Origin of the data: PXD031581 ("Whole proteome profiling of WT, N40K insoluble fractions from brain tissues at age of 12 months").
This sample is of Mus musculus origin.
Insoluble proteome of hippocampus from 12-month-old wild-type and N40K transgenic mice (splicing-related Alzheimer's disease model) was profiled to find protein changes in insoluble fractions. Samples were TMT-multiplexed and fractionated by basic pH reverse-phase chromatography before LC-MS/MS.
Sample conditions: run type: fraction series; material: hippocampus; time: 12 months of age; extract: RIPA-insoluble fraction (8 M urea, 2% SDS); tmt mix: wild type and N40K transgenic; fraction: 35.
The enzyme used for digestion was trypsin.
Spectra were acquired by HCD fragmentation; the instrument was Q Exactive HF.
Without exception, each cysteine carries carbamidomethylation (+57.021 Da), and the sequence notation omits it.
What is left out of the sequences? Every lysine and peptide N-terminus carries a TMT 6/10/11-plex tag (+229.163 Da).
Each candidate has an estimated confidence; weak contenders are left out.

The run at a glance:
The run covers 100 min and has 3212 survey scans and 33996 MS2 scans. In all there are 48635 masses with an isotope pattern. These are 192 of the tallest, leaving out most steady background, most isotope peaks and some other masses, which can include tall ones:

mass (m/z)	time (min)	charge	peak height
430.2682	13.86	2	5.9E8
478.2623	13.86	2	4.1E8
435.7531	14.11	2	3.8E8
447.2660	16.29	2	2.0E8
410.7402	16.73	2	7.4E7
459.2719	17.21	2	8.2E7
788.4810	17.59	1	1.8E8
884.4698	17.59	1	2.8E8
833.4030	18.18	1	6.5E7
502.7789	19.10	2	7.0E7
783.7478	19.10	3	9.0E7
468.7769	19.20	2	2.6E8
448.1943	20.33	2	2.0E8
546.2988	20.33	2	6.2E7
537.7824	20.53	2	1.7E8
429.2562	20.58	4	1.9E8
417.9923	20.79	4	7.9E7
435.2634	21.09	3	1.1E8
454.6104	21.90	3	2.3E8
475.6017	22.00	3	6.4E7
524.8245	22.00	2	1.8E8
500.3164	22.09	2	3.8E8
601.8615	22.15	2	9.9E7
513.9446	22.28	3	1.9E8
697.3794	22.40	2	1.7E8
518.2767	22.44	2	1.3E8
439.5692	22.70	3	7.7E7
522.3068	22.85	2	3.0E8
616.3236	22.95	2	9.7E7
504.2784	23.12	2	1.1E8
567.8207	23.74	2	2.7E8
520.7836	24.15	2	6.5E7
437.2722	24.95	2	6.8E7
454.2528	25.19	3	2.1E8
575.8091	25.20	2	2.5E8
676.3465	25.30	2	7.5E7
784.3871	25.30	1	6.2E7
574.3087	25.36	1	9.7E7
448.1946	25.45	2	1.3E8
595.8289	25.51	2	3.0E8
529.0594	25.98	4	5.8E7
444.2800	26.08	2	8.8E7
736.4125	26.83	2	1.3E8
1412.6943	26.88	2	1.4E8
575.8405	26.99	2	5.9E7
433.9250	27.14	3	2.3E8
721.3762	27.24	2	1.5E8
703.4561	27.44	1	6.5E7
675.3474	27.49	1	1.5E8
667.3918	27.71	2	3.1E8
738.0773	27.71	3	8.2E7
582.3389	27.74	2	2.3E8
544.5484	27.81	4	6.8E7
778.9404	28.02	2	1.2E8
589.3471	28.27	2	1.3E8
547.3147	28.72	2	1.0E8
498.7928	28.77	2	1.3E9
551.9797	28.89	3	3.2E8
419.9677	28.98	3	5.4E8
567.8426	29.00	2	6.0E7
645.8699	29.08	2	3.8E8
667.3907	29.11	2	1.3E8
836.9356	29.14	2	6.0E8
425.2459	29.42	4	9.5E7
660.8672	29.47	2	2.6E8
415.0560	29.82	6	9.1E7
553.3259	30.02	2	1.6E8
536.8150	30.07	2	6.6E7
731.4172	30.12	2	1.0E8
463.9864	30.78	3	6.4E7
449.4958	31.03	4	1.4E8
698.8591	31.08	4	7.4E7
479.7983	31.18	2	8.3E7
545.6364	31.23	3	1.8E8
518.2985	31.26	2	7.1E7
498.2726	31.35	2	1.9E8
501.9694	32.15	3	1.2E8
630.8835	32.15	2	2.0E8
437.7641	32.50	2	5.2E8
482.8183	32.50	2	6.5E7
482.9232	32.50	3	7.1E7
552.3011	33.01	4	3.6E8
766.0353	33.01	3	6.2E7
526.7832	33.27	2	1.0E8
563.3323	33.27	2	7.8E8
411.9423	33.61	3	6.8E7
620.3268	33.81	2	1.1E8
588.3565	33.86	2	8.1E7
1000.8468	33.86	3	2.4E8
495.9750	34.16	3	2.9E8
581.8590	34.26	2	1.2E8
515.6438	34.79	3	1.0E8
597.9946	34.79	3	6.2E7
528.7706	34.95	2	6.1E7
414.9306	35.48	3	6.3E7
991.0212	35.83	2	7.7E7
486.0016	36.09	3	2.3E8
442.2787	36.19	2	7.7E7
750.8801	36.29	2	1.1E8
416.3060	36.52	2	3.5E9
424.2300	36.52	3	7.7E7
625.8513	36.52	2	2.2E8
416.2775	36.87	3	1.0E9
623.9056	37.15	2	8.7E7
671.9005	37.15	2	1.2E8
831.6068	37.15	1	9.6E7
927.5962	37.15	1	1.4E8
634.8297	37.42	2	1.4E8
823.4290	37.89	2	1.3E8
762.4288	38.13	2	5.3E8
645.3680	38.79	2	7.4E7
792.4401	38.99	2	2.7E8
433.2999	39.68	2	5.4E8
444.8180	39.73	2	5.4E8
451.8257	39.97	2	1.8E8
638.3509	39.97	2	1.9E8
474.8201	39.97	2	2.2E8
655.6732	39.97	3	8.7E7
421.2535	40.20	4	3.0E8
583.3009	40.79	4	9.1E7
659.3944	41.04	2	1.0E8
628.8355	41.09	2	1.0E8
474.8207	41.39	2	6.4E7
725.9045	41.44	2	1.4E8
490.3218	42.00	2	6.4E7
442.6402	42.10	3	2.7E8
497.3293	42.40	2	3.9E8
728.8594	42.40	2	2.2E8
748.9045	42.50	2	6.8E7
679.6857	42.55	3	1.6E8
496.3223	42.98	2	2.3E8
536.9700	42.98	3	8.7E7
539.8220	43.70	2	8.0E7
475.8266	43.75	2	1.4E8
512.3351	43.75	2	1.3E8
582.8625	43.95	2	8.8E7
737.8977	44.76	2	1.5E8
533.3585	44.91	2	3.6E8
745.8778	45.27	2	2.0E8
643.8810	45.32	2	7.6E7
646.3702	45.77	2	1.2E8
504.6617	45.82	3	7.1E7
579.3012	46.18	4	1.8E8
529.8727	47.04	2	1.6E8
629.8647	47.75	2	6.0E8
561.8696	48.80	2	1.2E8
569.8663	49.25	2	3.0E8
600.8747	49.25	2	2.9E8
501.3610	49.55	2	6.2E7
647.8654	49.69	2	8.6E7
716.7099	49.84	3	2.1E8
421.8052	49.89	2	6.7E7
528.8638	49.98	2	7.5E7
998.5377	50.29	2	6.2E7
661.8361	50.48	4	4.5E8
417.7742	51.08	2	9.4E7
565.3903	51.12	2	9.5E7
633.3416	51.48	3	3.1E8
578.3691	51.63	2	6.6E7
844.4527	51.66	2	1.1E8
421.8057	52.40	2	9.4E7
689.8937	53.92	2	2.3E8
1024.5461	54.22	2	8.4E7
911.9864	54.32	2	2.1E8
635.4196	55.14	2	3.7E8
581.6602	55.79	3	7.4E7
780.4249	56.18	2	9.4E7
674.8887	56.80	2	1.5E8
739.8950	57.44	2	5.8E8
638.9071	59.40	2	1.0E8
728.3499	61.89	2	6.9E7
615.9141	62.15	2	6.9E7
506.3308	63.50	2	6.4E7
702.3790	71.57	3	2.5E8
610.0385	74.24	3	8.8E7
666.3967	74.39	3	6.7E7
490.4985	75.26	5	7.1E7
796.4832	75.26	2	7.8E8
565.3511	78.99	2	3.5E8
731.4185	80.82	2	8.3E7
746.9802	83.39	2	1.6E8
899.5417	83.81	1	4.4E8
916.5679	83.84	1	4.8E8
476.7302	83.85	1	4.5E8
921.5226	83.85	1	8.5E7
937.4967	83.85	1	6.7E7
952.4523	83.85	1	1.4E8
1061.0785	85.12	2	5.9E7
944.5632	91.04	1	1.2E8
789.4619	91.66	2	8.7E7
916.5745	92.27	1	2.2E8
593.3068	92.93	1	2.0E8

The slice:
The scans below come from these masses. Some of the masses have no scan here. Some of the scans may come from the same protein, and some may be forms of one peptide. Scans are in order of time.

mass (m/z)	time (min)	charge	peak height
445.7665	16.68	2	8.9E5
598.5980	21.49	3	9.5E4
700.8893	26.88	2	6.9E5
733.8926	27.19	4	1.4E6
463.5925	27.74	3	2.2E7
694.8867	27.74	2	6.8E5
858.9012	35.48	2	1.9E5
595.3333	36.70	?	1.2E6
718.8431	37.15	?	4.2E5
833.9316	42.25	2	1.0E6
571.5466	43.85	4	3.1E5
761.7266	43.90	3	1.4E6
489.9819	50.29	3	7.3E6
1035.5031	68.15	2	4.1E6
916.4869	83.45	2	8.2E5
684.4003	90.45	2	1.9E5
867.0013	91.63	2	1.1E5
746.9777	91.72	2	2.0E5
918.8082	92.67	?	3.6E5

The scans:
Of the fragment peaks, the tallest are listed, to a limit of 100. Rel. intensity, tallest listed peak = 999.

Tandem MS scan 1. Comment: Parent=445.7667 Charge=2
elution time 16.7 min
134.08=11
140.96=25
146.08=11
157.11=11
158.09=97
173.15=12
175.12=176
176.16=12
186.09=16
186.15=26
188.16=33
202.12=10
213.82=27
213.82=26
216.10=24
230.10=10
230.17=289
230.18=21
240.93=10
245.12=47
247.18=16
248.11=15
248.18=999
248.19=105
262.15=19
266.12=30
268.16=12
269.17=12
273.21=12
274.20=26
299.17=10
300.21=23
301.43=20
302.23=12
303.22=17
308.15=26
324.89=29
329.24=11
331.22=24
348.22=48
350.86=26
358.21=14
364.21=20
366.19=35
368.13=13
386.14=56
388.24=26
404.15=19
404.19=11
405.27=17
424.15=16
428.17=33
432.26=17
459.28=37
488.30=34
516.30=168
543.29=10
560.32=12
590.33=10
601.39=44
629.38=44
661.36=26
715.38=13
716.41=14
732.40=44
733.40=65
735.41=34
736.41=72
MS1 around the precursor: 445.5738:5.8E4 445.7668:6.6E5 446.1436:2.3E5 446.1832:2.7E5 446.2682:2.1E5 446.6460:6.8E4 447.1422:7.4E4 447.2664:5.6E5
Interpreted peaks:
* 175.12 = y_1 +R
* 262.15 = y_2 +S
* 432.26 = y_4 +GL
* 388.24 = b_2 +GT
* 459.28 = b_3 +A
* 516.30 = b_4 +G
* 629.38 = b_5 +L
* 716.41 = b_6 +S
* 157.11 = y_1-H2O
* 158.09 = y_1-NH3
* 245.12 = y_2-NH3
* 358.21 = y_3-NH3
* 488.30 = a_4
* 601.39 = a_5
* 230.17 = cleaved tag
First choice: GTAGLSR
Certainty: 0.85
Other contenders: TGAGLSR (confidence 0.10)
Two adjacent residues could be the other way round.
Protein: Gasdermin-A (Gsdma, Q9EST1)

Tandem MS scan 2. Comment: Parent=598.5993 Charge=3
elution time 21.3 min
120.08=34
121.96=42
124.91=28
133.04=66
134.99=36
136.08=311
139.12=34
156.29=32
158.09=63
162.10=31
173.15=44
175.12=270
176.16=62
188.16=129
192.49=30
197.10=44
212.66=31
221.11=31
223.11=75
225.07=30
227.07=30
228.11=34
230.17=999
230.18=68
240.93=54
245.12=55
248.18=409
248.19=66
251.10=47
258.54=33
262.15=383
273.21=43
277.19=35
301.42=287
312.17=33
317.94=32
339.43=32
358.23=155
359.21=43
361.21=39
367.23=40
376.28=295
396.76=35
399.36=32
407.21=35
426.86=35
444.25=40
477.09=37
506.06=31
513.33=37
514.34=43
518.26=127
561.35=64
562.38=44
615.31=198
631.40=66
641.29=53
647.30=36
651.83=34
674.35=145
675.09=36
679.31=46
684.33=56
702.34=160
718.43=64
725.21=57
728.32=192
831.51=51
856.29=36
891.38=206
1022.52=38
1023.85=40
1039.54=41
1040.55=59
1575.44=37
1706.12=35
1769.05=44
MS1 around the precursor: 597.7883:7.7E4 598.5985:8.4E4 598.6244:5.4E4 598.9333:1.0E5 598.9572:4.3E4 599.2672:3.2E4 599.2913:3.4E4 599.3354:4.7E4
Interpreted peaks:
* 175.12 = y_1 +R
* 262.15 = y_2 +S
* 641.29 = y_5 +YSE
* 728.32 = y_6 +S
* 891.38 = y_7 +Y
* 361.21 = b_1 +M
* 679.31 = b_4 +M[Oxidation]NG
* 158.09 = y_1-NH3
* 245.12 = y_2-NH3
* 444.25 = b_2-CH4SO
* 615.31 = b_4-CH4SO
* 702.34 = b_5-CH4SO
* 136.08 = immonium Y
* 230.17 = cleaved tag
First choice: MM[Oxidation]NGSHYSYSESR
Certainty: 0.90
Other contenders: M[Oxidation]MNGSHYSYSESR (confidence 0.05)
Too few site-determining ions to place the modification firmly.
Protein: Parkinson disease protein 7 homolog (Park7, Q99LX0)

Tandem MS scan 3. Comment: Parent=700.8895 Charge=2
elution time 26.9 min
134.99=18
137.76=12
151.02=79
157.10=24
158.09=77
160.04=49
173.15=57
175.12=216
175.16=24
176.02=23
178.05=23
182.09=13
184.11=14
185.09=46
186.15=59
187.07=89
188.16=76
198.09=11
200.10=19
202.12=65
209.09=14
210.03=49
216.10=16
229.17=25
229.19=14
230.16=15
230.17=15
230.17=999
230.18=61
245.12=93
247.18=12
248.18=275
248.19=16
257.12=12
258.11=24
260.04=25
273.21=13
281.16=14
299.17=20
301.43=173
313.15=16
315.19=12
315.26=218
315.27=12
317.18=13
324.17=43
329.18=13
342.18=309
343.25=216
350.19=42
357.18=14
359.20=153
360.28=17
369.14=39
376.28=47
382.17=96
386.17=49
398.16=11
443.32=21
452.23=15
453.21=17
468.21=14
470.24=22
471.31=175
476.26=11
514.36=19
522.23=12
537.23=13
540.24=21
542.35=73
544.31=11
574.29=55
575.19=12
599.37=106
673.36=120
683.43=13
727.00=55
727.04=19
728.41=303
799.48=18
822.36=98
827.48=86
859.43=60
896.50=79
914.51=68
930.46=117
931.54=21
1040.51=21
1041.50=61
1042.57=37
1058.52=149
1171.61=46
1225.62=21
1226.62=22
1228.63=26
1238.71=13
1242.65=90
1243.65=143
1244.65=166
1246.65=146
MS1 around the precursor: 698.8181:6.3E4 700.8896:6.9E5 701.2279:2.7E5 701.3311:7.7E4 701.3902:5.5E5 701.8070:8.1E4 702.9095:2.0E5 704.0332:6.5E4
Interpreted peaks:
* 175.12 = y_1 +R
* 359.20 = y_3 +PS
* 574.29 = y_5 +SQ
* 673.36 = y_6 +V
* 859.43 = y_8 +GE
* 930.46 = y_9 +A
* 1058.52 = y_10 +Q
* 343.25 = b_1 +I
* 471.31 = b_2 +Q
* 542.35 = b_3 +A
* 599.37 = b_4 +G
* 728.41 = b_5 +E
* 827.48 = b_6 +V
* 914.51 = b_7 +S
* 1042.57 = b_8 +Q
* 158.09 = y_1-NH3
* 245.12 = y_2-NH3
* 342.18 = y_3-NH3
* 470.24 = y_4-NH3
* 1040.51 = y_10-H2O
* 1041.50 = y_10-NH3
* 896.50 = b_7-H2O
* 315.26 = a_1
* 443.32 = a_2
* 514.36 = a_3
* 799.48 = a_6
* 157.10 = internal PS-CO
* 185.09 = internal PS
* 187.07 = internal GE
* 198.09 = internal SQ-H2O
* 200.10 = internal QA
* 216.10 = internal SQ
* 257.12 = internal QAG
* 258.11 = internal AGE
* 313.15 = internal SQP
* 357.18 = internal AGEV
* 386.17 = internal QAGE
* 230.17 = cleaved tag
First choice: IQAGEVSQPSR
Certainty: 0.99
Protein: Partner of Y14 and mago (Pym1, Q8CHP5)

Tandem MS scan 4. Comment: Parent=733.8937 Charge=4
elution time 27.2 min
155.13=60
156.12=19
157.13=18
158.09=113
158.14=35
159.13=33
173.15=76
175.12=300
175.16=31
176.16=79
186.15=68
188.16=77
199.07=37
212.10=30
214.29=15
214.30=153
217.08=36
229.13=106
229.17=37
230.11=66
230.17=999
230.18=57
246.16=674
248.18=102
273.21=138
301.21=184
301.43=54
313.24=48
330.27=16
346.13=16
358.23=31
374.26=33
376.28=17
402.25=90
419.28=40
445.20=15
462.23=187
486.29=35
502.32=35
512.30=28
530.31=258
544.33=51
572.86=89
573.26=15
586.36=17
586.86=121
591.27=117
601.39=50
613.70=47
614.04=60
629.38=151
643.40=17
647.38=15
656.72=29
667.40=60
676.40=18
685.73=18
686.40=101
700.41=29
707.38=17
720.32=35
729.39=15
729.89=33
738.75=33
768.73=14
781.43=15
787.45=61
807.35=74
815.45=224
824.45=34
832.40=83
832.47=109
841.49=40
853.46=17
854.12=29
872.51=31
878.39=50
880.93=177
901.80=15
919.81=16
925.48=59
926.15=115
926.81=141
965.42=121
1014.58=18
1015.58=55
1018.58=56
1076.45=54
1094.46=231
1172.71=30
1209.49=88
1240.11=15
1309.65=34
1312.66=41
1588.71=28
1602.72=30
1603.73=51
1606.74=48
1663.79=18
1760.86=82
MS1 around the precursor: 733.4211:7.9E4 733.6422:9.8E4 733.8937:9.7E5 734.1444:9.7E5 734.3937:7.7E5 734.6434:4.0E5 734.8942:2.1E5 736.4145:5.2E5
Interpreted peaks:
* 175.12 = y_1 +R
* 246.16 = y_2 +A
* 462.23 = y_4 +SE
* 591.27 = y_5 +E
* 720.32 = y_6 +E
* 807.35 = y_7 +S
* 878.39 = y_8 +A
* 965.42 = y_9 +S
* 1094.46 = y_10 +E
* 1209.49 = y_11 +D
* 1663.79 = y_13 +PK
* 832.40 = y_13^2
* 1760.86 = y_14 +P
* 880.93 = y_14^2
* 768.73 = y_17^3 +GEK
* 301.21 = b_1 +A
* 402.25 = b_2 +T
* 530.31 = b_3 +Q
* 629.38 = b_4 +V
* 686.40 = b_5 +G
* 815.45 = b_6 +E
* 1172.71 = b_7 +K
* 586.86 = b_7^2
* 613.70 = b_11^3
* 656.72 = b_12^3 +E
* 685.73 = b_13^3 +S
* 781.43 = b_16^3 +ASE
* 824.45 = b_17^3 +E
* 853.46 = b_18^3 +S
* 158.09 = y_1-NH3
* 229.13 = y_2-NH3
* 445.20 = y_4-NH3
* 573.26 = y_5-H2O
* 1076.45 = y_10-H2O
* 512.30 = b_3-H2O
* 273.21 = a_1
* 374.26 = a_2
* 502.32 = a_3
* 601.39 = a_4
* 787.45 = a_6
* 729.39 = p-H2O^4
* 199.07 = internal ES-H2O
* 212.10 = internal TQ-H2O
* 217.08 = internal ES
* 230.11 = internal TQ
* 346.13 = internal SEE
* 544.33 = internal GEK
* 643.40 = internal VGEK
* 667.40 = internal PPKD
* 230.17 = cleaved tag
* 614.04 = b_11^3 13C
First choice: ATQVGEKPPKDESASEESEAR
Certainty: 0.99
Protein: Vasodilator-stimulated phosphoprotein (Vasp, P70460)

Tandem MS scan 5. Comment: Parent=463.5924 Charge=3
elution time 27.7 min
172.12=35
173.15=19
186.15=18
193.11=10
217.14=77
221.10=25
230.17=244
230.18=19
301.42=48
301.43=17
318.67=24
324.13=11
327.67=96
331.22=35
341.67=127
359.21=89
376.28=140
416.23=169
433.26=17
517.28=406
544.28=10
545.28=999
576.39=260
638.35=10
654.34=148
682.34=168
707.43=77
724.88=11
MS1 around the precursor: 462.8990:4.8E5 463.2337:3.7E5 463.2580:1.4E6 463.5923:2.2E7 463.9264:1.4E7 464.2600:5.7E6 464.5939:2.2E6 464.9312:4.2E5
Interpreted peaks:
* 376.28 = y_1 +K
* 576.39 = y_3 +LS
* 707.43 = y_4 +M
* 359.21 = b_1 +E
* 416.23 = b_2 +G
* 545.28 = b_3 +E
* 682.34 = b_4 +H
* 341.67 = b_4^2
* 331.22 = a_1
* 517.28 = a_3
* 654.34 = a_4
* 324.13 = internal GEH
* 230.17 = cleaved tag
First choice: EGEHMLSK
Certainty: 0.99
Protein: Synaptojanin-1 (Synj1, Q8CHC4)

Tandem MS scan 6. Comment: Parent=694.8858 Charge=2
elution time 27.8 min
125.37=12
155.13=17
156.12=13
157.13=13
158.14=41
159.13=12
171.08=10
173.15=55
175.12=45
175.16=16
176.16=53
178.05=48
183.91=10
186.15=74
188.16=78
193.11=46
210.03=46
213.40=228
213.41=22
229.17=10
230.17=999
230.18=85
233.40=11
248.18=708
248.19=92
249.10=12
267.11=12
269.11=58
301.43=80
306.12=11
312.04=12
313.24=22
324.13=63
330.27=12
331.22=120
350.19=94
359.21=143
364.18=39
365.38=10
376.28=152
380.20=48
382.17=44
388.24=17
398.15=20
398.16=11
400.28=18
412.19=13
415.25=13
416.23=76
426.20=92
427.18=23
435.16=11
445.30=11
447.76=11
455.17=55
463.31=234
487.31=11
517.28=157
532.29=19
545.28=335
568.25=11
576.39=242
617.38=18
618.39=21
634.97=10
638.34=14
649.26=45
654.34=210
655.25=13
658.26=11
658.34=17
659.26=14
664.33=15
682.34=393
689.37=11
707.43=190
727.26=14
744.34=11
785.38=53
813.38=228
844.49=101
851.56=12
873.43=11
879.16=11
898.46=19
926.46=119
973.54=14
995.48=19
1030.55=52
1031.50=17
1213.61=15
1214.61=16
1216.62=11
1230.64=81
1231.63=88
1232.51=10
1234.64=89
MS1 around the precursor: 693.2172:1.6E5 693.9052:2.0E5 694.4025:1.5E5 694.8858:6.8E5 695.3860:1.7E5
Same neutral mass as scan 5, in a different charge state and at about the same time. The peaks in common include scan 5's b_1, b_2, b_3, b_4, y_1, y_3 and y_4.
Interpreted peaks:
* 376.28 = y_1 +K
* 463.31 = y_2 +S
* 576.39 = y_3 +L
* 707.43 = y_4 +M
* 844.49 = y_5 +H
* 973.54 = y_6 +E
* 1030.55 = y_7 +G
* 359.21 = b_1 +E
* 416.23 = b_2 +G
* 545.28 = b_3 +E
* 682.34 = b_4 +H
* 813.38 = b_5 +M
* 926.46 = b_6 +L
* 445.30 = y_2-H2O
* 664.33 = b_4-H2O
* 995.48 = b_7-H2O
* 331.22 = a_1
* 388.24 = a_2
* 517.28 = a_3
* 654.34 = a_4
* 785.38 = a_5
* 898.46 = a_6
* 306.12 = internal GEH-H2O
* 324.13 = internal GEH
* 398.15 = internal EHM
* 455.17 = internal GEHM
* 230.17 = cleaved tag
First choice: EGEHMLSK
Certainty: 0.99
Protein: Synaptojanin-1 (Synj1, Q8CHC4)

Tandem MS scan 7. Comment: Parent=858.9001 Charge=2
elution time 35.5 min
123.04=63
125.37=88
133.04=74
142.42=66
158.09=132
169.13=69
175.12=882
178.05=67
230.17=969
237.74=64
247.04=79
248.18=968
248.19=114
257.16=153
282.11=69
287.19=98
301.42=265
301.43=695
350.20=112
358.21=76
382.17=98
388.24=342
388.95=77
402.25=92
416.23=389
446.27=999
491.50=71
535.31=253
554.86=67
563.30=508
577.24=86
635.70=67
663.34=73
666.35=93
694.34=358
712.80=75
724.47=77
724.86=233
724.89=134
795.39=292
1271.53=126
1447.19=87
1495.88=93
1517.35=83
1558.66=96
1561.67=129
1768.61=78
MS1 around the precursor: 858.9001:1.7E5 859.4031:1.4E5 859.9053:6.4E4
Interpreted peaks:
* 175.12 = y_1 +R
* 446.27 = y_4 +ATV
* 287.19 = b_1 +G
* 416.23 = b_2 +E
* 563.30 = b_3 +F
* 694.34 = b_4 +M
* 795.39 = b_5 +T
* 1271.53 = b_9
* 158.09 = y_1-NH3
* 257.16 = y_2-NH3
* 358.21 = y_3-NH3
* 388.24 = a_2
* 535.31 = a_3
* 666.35 = a_4
* 133.04 = immonium C(cam)
* 230.17 = cleaved tag
First choice: GEFMTCSNDATVR
Certainty: 0.99
Protein: WD repeat-containing protein 70 (Wdr70, Q3TWF6)

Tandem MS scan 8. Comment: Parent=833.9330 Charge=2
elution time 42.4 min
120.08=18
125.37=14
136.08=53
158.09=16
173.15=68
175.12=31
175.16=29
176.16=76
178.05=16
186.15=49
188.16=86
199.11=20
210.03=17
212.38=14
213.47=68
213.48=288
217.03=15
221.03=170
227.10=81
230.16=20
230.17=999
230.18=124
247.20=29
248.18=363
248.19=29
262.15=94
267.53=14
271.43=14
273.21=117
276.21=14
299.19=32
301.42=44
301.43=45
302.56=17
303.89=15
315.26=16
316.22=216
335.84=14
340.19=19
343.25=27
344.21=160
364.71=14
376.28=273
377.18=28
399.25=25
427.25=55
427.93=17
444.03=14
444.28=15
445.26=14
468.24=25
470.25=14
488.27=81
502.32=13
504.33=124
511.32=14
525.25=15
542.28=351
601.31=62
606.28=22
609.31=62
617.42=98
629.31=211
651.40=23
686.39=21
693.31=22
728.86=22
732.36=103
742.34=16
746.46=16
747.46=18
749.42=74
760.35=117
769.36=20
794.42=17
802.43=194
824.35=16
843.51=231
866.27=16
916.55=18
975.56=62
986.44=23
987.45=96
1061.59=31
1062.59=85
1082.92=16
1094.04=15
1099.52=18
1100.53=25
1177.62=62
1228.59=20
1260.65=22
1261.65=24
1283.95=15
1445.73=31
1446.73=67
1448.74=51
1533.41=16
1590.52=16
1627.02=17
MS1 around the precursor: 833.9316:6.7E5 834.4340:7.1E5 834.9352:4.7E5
Interpreted peaks:
* 376.28 = y_1 +K
* 504.33 = y_2 +Q
* 617.42 = y_3 +L
* 746.46 = y_4 +E
* 843.51 = y_5 +P
* 1061.59 = y_7 +SM
* 344.21 = b_1 +N
* 606.28 = b_3 +M[Oxidation]D
* 693.31 = b_4 +S
* 824.35 = b_5 +M
* 427.25 = b_2-CH4SO
* 542.28 = b_3-CH4SO
* 629.31 = b_4-CH4SO
* 760.35 = b_5-CH4SO
* 986.44 = b_7-CH4SO
* 1099.52 = b_8-CH4SO
* 316.22 = a_1
* 230.17 = cleaved tag
First choice: NM[Oxidation]DSMPELQK
Certainty: 0.99
Protein: Regulator of nonsense transcripts 1 (Upf1, Q9EPU0)

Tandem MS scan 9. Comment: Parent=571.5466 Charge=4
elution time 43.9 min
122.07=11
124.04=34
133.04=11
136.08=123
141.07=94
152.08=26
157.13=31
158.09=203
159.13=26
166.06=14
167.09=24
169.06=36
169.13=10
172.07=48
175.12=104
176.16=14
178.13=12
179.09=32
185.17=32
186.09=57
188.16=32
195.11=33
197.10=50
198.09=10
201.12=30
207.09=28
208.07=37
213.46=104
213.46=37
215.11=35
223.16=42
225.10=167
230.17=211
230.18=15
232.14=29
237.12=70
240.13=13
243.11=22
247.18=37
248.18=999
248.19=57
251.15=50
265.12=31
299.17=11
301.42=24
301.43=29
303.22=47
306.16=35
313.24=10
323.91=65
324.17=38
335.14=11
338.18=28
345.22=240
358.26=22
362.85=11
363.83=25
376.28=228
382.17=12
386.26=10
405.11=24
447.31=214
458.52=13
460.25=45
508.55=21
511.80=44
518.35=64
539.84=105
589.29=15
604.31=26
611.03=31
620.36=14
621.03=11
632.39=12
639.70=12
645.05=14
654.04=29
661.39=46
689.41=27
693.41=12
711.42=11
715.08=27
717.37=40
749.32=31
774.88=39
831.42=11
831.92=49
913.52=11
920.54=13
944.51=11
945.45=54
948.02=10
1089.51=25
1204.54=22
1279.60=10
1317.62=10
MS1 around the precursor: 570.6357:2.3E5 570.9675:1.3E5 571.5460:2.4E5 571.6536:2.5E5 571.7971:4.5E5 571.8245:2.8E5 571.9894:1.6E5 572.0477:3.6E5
Interpreted peaks:
* 175.12 = y_1 +R
* 232.14 = y_2 +G
* 345.22 = y_3 +I
* 460.25 = y_4 +D
* 589.29 = y_5 +E
* 749.32 = y_6 +C
* 945.45 = y_8 +PV
* 158.09 = y_1-NH3
* 215.11 = y_2-NH3
* 133.04 = immonium C(cam)
* 230.17 = cleaved tag
First choice: NALVSHLDGTTPVCEDIGR
Certainty: 0.90
Protein: Cytochrome b-c1 complex subunit 1, mitochondrial (Uqcrc1, Q9CZ13)

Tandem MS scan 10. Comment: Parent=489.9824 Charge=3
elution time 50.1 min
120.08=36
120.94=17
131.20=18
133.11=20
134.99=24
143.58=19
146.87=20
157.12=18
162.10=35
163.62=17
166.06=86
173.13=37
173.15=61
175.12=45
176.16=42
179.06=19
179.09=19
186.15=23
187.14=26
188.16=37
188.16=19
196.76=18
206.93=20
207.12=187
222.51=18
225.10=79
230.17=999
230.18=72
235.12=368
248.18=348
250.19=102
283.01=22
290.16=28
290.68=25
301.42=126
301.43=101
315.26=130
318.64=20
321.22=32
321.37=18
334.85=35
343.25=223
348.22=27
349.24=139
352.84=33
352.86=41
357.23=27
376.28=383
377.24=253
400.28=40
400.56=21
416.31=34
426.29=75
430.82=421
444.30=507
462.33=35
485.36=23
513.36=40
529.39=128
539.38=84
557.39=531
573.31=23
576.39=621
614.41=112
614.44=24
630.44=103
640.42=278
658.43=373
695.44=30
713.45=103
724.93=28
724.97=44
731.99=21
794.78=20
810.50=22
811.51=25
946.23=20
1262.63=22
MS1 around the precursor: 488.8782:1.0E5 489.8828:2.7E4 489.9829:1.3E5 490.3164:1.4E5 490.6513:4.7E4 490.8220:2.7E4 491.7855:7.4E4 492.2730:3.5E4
Interpreted peaks:
* 376.28 = y_1 +K
* 576.39 = y_3 +SL
* 713.45 = y_4 +H
* 357.23 = y_4^2
* 810.50 = y_5 +P
* 343.25 = b_1 +L
* 444.30 = b_2 +T
* 557.39 = b_3 +L
* 658.43 = b_4 +T
* 695.44 = y_4-H2O
* 348.22 = y_4-H2O^2
* 426.29 = b_2-H2O
* 539.38 = b_3-H2O
* 640.42 = b_4-H2O
* 315.26 = a_1
* 416.31 = a_2
* 529.39 = a_3
* 630.44 = a_4
* 207.12 = internal PH-CO
* 225.10 = internal HS
* 235.12 = internal PH
* 230.17 = cleaved tag
First choice: LTLTPHSLK
Certainty: 0.99
Protein: Synaptosomal-associated protein 47 (Snap47, Q8R570)

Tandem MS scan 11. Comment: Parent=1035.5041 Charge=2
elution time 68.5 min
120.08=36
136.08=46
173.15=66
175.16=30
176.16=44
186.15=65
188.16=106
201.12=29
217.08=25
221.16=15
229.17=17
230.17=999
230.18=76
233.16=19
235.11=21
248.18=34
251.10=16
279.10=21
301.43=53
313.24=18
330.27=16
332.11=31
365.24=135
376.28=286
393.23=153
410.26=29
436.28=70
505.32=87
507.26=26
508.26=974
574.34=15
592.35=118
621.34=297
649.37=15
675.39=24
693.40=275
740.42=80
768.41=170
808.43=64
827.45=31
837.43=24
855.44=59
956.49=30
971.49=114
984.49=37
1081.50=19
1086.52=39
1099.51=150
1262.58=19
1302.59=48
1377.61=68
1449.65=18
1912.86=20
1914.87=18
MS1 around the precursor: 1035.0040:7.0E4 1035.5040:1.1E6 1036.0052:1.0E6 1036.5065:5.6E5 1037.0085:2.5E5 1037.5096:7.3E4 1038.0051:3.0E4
Interpreted peaks:
* 376.28 = y_1 +K
* 505.32 = y_2 +E
* 592.35 = y_3 +S
* 693.40 = y_4 +T
* 808.43 = y_5 +D
* 971.49 = y_6 +Y
* 1086.52 = y_7 +D
* 1302.59 = y_9 +SE
* 1449.65 = y_10 +F
* 393.23 = b_1 +Y
* 508.26 = b_2 +D
* 621.34 = b_3 +L
* 768.41 = b_4 +F
* 855.44 = b_5 +S
* 984.49 = b_6 +E
* 1099.51 = b_7 +D
* 1262.58 = b_8 +Y
* 1377.61 = b_9 +D
* 574.34 = y_3-H2O
* 675.39 = y_4-H2O
* 837.43 = b_5-H2O
* 1081.50 = b_7-H2O
* 365.24 = a_1
* 740.42 = a_4
* 827.45 = a_5
* 956.49 = a_6
* 217.08 = internal SE
* 235.11 = internal FS
* 251.10 = internal DY-CO
* 279.10 = internal DY
* 332.11 = internal SED
* 120.08 = immonium F
* 136.08 = immonium Y
* 230.17 = cleaved tag
First choice: YDLFSEDYDTSEK
Certainty: 0.99
Protein: Synaptojanin-1 (Synj1, Q8CHC4)

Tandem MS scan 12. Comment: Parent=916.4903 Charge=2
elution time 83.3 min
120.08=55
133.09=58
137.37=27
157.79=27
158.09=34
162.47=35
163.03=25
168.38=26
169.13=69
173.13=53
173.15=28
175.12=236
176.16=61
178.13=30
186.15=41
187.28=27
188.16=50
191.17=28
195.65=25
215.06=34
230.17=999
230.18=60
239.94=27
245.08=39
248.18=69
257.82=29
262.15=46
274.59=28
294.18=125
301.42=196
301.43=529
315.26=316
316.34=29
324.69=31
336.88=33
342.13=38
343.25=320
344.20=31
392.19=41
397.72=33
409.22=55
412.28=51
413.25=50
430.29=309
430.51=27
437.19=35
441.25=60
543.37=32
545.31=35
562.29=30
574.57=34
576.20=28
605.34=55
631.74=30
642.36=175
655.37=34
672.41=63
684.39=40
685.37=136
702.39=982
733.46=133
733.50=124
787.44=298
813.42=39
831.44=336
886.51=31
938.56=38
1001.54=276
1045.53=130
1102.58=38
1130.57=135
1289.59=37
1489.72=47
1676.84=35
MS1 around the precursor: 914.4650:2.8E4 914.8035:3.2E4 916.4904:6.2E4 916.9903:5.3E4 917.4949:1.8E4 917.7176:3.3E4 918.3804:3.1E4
Interpreted peaks:
* 175.12 = y_1 +R
* 262.15 = y_2 +S
* 409.22 = y_3 +F
* 605.34 = y_5 +PV
* 702.39 = y_6 +P
* 831.44 = y_7 +E
* 1045.53 = y_9 +VD
* 1289.59 = y_11 +ED
* 1489.72 = y_13 +SI
* 343.25 = b_1 +I
* 430.29 = b_2 +S
* 543.37 = b_3 +I
* 672.41 = b_4 +E
* 787.44 = b_5 +D
* 886.51 = b_6 +V
* 1001.54 = b_7 +D
* 1130.57 = b_8 +E
* 158.09 = y_1-NH3
* 392.19 = y_3-NH3
* 684.39 = y_6-H2O
* 685.37 = y_6-NH3
* 813.42 = y_7-H2O
* 412.28 = b_2-H2O
* 315.26 = a_1
* 1102.58 = a_8
* 245.08 = internal ED
* 294.18 = internal PPV
* 342.13 = internal DEP
* 344.20 = internal PVF
* 441.25 = internal PPVF
* 120.08 = immonium F
* 230.17 = cleaved tag
First choice: ISIEDVDEPPVFSR
Certainty: 0.99
Protein: Cadherin-10 (Cdh10, P70408)

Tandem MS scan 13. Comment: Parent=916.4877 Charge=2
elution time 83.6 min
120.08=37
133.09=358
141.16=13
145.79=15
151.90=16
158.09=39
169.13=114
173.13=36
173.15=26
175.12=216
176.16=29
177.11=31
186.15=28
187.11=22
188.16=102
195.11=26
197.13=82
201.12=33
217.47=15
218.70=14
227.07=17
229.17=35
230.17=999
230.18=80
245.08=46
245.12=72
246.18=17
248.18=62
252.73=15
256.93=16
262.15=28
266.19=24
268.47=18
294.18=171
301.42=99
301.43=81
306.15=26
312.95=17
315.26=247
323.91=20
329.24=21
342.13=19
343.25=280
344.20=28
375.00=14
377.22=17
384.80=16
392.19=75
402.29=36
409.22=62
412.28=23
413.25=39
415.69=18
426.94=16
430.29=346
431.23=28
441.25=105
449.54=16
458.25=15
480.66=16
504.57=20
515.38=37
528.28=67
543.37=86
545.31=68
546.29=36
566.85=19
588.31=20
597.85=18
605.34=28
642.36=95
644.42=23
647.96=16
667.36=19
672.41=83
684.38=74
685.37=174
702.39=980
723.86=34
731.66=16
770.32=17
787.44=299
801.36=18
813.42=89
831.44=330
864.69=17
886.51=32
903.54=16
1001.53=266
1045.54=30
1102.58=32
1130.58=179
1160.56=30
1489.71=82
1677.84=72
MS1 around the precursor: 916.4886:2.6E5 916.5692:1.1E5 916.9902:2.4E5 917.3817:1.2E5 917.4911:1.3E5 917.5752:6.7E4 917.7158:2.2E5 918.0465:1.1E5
The same precursor as scan 12 and at about the same time. The peaks in common include that scan's y_1, y_2, y_3, y_5, y_6, y_7, y_9 and y_13.
Interpreted peaks:
* 175.12 = y_1 +R
* 262.15 = y_2 +S
* 409.22 = y_3 +F
* 605.34 = y_5 +PV
* 702.39 = y_6 +P
* 831.44 = y_7 +E
* 1045.54 = y_9 +VD
* 1160.56 = y_10 +D
* 1489.71 = y_13 +SIE
* 343.25 = b_1 +I
* 430.29 = b_2 +S
* 543.37 = b_3 +I
* 672.41 = b_4 +E
* 787.44 = b_5 +D
* 886.51 = b_6 +V
* 1001.53 = b_7 +D
* 1130.58 = b_8 +E
* 158.09 = y_1-NH3
* 245.12 = y_2-NH3
* 392.19 = y_3-NH3
* 588.31 = y_5-NH3
* 684.38 = y_6-H2O
* 685.37 = y_6-NH3
* 813.42 = y_7-H2O
* 412.28 = b_2-H2O
* 315.26 = a_1
* 402.29 = a_2
* 515.38 = a_3
* 644.42 = a_4
* 1102.58 = a_8
* 169.13 = internal PV-CO
* 173.13 = internal SI-CO
* 195.11 = internal PP
* 197.13 = internal PV
* 201.12 = internal SI
* 227.07 = internal ED-H2O
* 245.08 = internal ED
* 294.18 = internal PPV
* 342.13 = internal DEP
* 344.20 = internal PVF
* 431.23 = internal PVFS
* 441.25 = internal PPVF
* 528.28 = internal PPVFS
* 120.08 = immonium F
* 230.17 = cleaved tag
First choice: ISIEDVDEPPVFSR
Certainty: 0.99
Protein: Cadherin-10 (Cdh10, P70408)

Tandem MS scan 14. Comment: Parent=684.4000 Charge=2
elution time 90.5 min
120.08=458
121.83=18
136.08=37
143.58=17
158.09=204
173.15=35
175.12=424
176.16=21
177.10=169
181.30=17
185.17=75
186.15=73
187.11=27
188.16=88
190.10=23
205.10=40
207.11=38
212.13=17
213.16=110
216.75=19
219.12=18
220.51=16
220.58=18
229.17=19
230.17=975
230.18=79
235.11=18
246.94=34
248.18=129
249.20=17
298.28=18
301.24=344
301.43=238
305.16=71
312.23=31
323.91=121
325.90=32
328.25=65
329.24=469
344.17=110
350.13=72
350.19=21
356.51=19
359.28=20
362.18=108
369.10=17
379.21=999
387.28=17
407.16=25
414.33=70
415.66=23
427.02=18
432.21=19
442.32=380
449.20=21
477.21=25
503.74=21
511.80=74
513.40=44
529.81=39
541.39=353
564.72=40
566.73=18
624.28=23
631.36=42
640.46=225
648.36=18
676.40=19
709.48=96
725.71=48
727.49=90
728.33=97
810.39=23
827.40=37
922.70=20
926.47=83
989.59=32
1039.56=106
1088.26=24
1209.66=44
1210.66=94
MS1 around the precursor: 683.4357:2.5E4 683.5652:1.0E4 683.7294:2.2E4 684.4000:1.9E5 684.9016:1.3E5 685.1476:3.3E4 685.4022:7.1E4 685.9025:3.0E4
Interpreted peaks:
* 175.12 = y_1 +R
* 379.21 = y_3 +GF
* 728.33 = y_6 +SFD
* 827.40 = y_7 +V
* 926.47 = y_8 +V
* 1039.56 = y_9 +L
* 329.24 = b_1 +V
* 442.32 = b_2 +L
* 541.39 = b_3 +V
* 640.46 = b_4 +V
* 727.49 = b_5 +S
* 989.59 = b_7 +FD
* 158.09 = y_1-NH3
* 305.16 = y_2-NH3
* 362.18 = y_3-NH3
* 477.21 = y_4-NH3
* 624.28 = y_5-NH3
* 709.48 = b_5-H2O
* 301.24 = a_1
* 414.33 = a_2
* 513.40 = a_3
* 177.10 = internal GF-CO
* 185.17 = internal LV-CO
* 187.11 = internal VS
* 205.10 = internal GF
* 207.11 = internal SF-CO
* 213.16 = internal LV
* 235.11 = internal SF
* 312.23 = internal LVV
* 350.13 = internal SFD
* 407.16 = internal SFDG
* 449.20 = internal VSFD
* 120.08 = immonium F
* 230.17 = cleaved tag
First choice: VLVVSFDGFR
Certainty: 0.99
Protein: Ectonucleotide pyrophosphatase/phosphodiesterase family member 5 (Enpp5, Q9EQG7)

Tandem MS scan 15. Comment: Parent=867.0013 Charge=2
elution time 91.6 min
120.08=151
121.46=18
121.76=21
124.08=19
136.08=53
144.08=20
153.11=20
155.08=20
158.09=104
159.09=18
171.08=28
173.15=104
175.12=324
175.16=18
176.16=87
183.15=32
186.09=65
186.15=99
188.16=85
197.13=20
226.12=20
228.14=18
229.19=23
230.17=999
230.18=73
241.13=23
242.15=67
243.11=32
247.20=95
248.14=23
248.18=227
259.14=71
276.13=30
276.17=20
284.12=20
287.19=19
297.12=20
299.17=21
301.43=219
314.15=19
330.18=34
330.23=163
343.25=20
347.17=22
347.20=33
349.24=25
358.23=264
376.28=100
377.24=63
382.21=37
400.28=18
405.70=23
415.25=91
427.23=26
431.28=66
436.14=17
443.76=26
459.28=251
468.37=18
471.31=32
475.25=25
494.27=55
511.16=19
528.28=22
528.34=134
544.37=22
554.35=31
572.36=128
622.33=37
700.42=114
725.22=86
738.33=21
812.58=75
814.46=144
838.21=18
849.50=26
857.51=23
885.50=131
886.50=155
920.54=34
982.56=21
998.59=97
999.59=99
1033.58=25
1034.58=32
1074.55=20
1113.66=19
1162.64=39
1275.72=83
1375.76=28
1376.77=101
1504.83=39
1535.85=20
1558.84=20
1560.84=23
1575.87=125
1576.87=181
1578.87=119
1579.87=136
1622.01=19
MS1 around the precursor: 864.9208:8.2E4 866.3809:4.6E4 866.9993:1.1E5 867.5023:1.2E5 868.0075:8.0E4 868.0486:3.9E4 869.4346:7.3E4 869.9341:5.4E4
Interpreted peaks:
* 175.12 = y_1 +R
* 276.17 = y_2 +T
* 347.20 = y_3 +A
* 494.27 = y_4 +F
* 622.33 = y_5 +Q
* 1033.58 = y_9
* 1375.76 = y_12 +TLQ
* 358.23 = b_1 +Q
* 459.28 = b_2 +T
* 572.36 = b_3 +L
* 700.42 = b_4 +Q
* 814.46 = b_5 +N
* 885.50 = b_6 +A
* 998.59 = b_7 +L
* 158.09 = y_1-NH3
* 259.14 = y_2-NH3
* 330.18 = y_3-NH3
* 554.35 = b_3-H2O
* 330.23 = a_1
* 431.28 = a_2
* 544.37 = a_3
* 857.51 = a_6
* 299.17 = internal NAL
* 314.15 = internal QNA
* 347.17 = internal QFA
* 427.23 = internal LQNA
* 120.08 = immonium F
* 230.17 = cleaved tag
* 999.59 = b_7 13C
* 1034.58 = y_9 13C
First choice: QTLQNALIQFATR
Certainty: 0.99
Protein: Sorting nexin-13 (Snx13, Q6PHS6)

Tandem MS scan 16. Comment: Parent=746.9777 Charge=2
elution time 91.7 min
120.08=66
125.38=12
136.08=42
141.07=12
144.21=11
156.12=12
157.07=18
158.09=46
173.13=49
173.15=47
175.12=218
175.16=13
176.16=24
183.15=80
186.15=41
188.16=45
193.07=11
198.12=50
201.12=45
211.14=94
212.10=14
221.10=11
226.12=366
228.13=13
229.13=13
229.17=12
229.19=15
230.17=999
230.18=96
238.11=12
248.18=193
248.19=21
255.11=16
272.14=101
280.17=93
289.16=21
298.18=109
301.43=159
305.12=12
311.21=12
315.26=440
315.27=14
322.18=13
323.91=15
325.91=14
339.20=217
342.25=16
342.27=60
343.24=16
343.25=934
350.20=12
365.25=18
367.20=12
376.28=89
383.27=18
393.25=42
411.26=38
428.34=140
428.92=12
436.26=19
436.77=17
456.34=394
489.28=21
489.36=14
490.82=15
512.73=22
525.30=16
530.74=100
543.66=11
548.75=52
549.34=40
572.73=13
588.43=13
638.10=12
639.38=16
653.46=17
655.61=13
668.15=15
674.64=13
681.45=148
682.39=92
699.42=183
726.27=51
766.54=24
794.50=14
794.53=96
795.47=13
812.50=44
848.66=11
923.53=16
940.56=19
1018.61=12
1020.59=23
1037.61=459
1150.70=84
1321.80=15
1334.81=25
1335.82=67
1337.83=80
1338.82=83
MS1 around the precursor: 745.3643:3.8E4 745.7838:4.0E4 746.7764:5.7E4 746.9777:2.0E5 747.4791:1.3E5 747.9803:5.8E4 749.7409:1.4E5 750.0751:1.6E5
Interpreted peaks:
* 175.12 = y_1 +R
* 289.16 = y_2 +N
* 489.28 = y_4 +SI
* 699.42 = y_6 +PI
* 812.50 = y_7 +I
* 940.56 = y_8 +Q
* 1037.61 = y_9 +P
* 1150.70 = y_10 +I
* 343.25 = b_1 +L
* 456.34 = b_2 +I
* 681.45 = b_4 +PQ
* 794.53 = b_5 +I
* 158.09 = y_1-NH3
* 272.14 = y_2-NH3
* 682.39 = y_6-NH3
* 794.50 = y_7-H2O
* 795.47 = y_7-NH3
* 923.53 = y_8-NH3
* 1020.59 = y_9-NH3
* 315.26 = a_1
* 428.34 = a_2
* 653.46 = a_4
* 766.54 = a_5
* 173.13 = internal IS-CO
* 183.15 = internal IP-CO
* 198.12 = internal PQ-CO
* 201.12 = internal IS
* 211.14 = internal IP
* 226.12 = internal PQ
* 228.13 = internal IN
* 280.17 = internal PIS-H2O
* 298.18 = internal PIS
* 339.20 = internal IPQ
* 411.26 = internal IPIS
* 436.26 = internal PQIP
* 525.30 = internal PISIN
* 549.34 = internal PQIPI
* 230.17 = cleaved tag
First choice: LIPQIPISINR
Certainty: 0.99
Protein: 5-taurinomethyluridine-[tRNA] synthase subunit MTO1, mitochondrial (Mto1, Q923Z3)

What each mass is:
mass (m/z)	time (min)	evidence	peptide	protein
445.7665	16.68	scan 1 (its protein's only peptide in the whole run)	GTAGLSR	Gsdma (rests on one peptide)
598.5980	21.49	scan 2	MM[Oxidation]NGSHYSYSESR (site uncertain)	Park7
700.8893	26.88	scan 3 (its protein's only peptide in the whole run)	IQAGEVSQPSR	Pym1 (rests on one peptide)
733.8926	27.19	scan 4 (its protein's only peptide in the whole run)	ATQVGEKPPKDESASEESEAR	Vasp (rests on one peptide)
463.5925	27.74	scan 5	EGEHMLSK	Synj1
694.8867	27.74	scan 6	EGEHMLSK	Synj1
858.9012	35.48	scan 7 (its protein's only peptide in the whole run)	GEFMTCSNDATVR	Wdr70 (rests on one peptide)
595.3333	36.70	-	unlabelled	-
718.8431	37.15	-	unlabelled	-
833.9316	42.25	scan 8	NM[Oxidation]DSMPELQK	Upf1
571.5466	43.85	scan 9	NALVSHLDGTTPVCEDIGR	Uqcrc1
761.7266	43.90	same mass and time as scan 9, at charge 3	NALVSHLDGTTPVCEDIGR	Uqcrc1
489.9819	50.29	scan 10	LTLTPHSLK	Snap47
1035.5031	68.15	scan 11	YDLFSEDYDTSEK	Synj1
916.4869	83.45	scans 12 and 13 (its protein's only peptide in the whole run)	ISIEDVDEPPVFSR	Cdh10 (rests on one peptide)
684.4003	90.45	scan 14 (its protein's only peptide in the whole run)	VLVVSFDGFR	Enpp5 (rests on one peptide)
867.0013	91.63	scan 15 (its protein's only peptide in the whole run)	QTLQNALIQFATR	Snx13 (rests on one peptide)
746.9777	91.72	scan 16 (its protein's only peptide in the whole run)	LIPQIPISINR	Mto1 (rests on one peptide)
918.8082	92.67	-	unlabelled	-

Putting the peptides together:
- Scans 5, 6 and 11: 2 peptides of Synaptojanin-1 (Synj1, Q8CHC4). These scans cover residues 306-313 and 786-798 of its 1574 residues.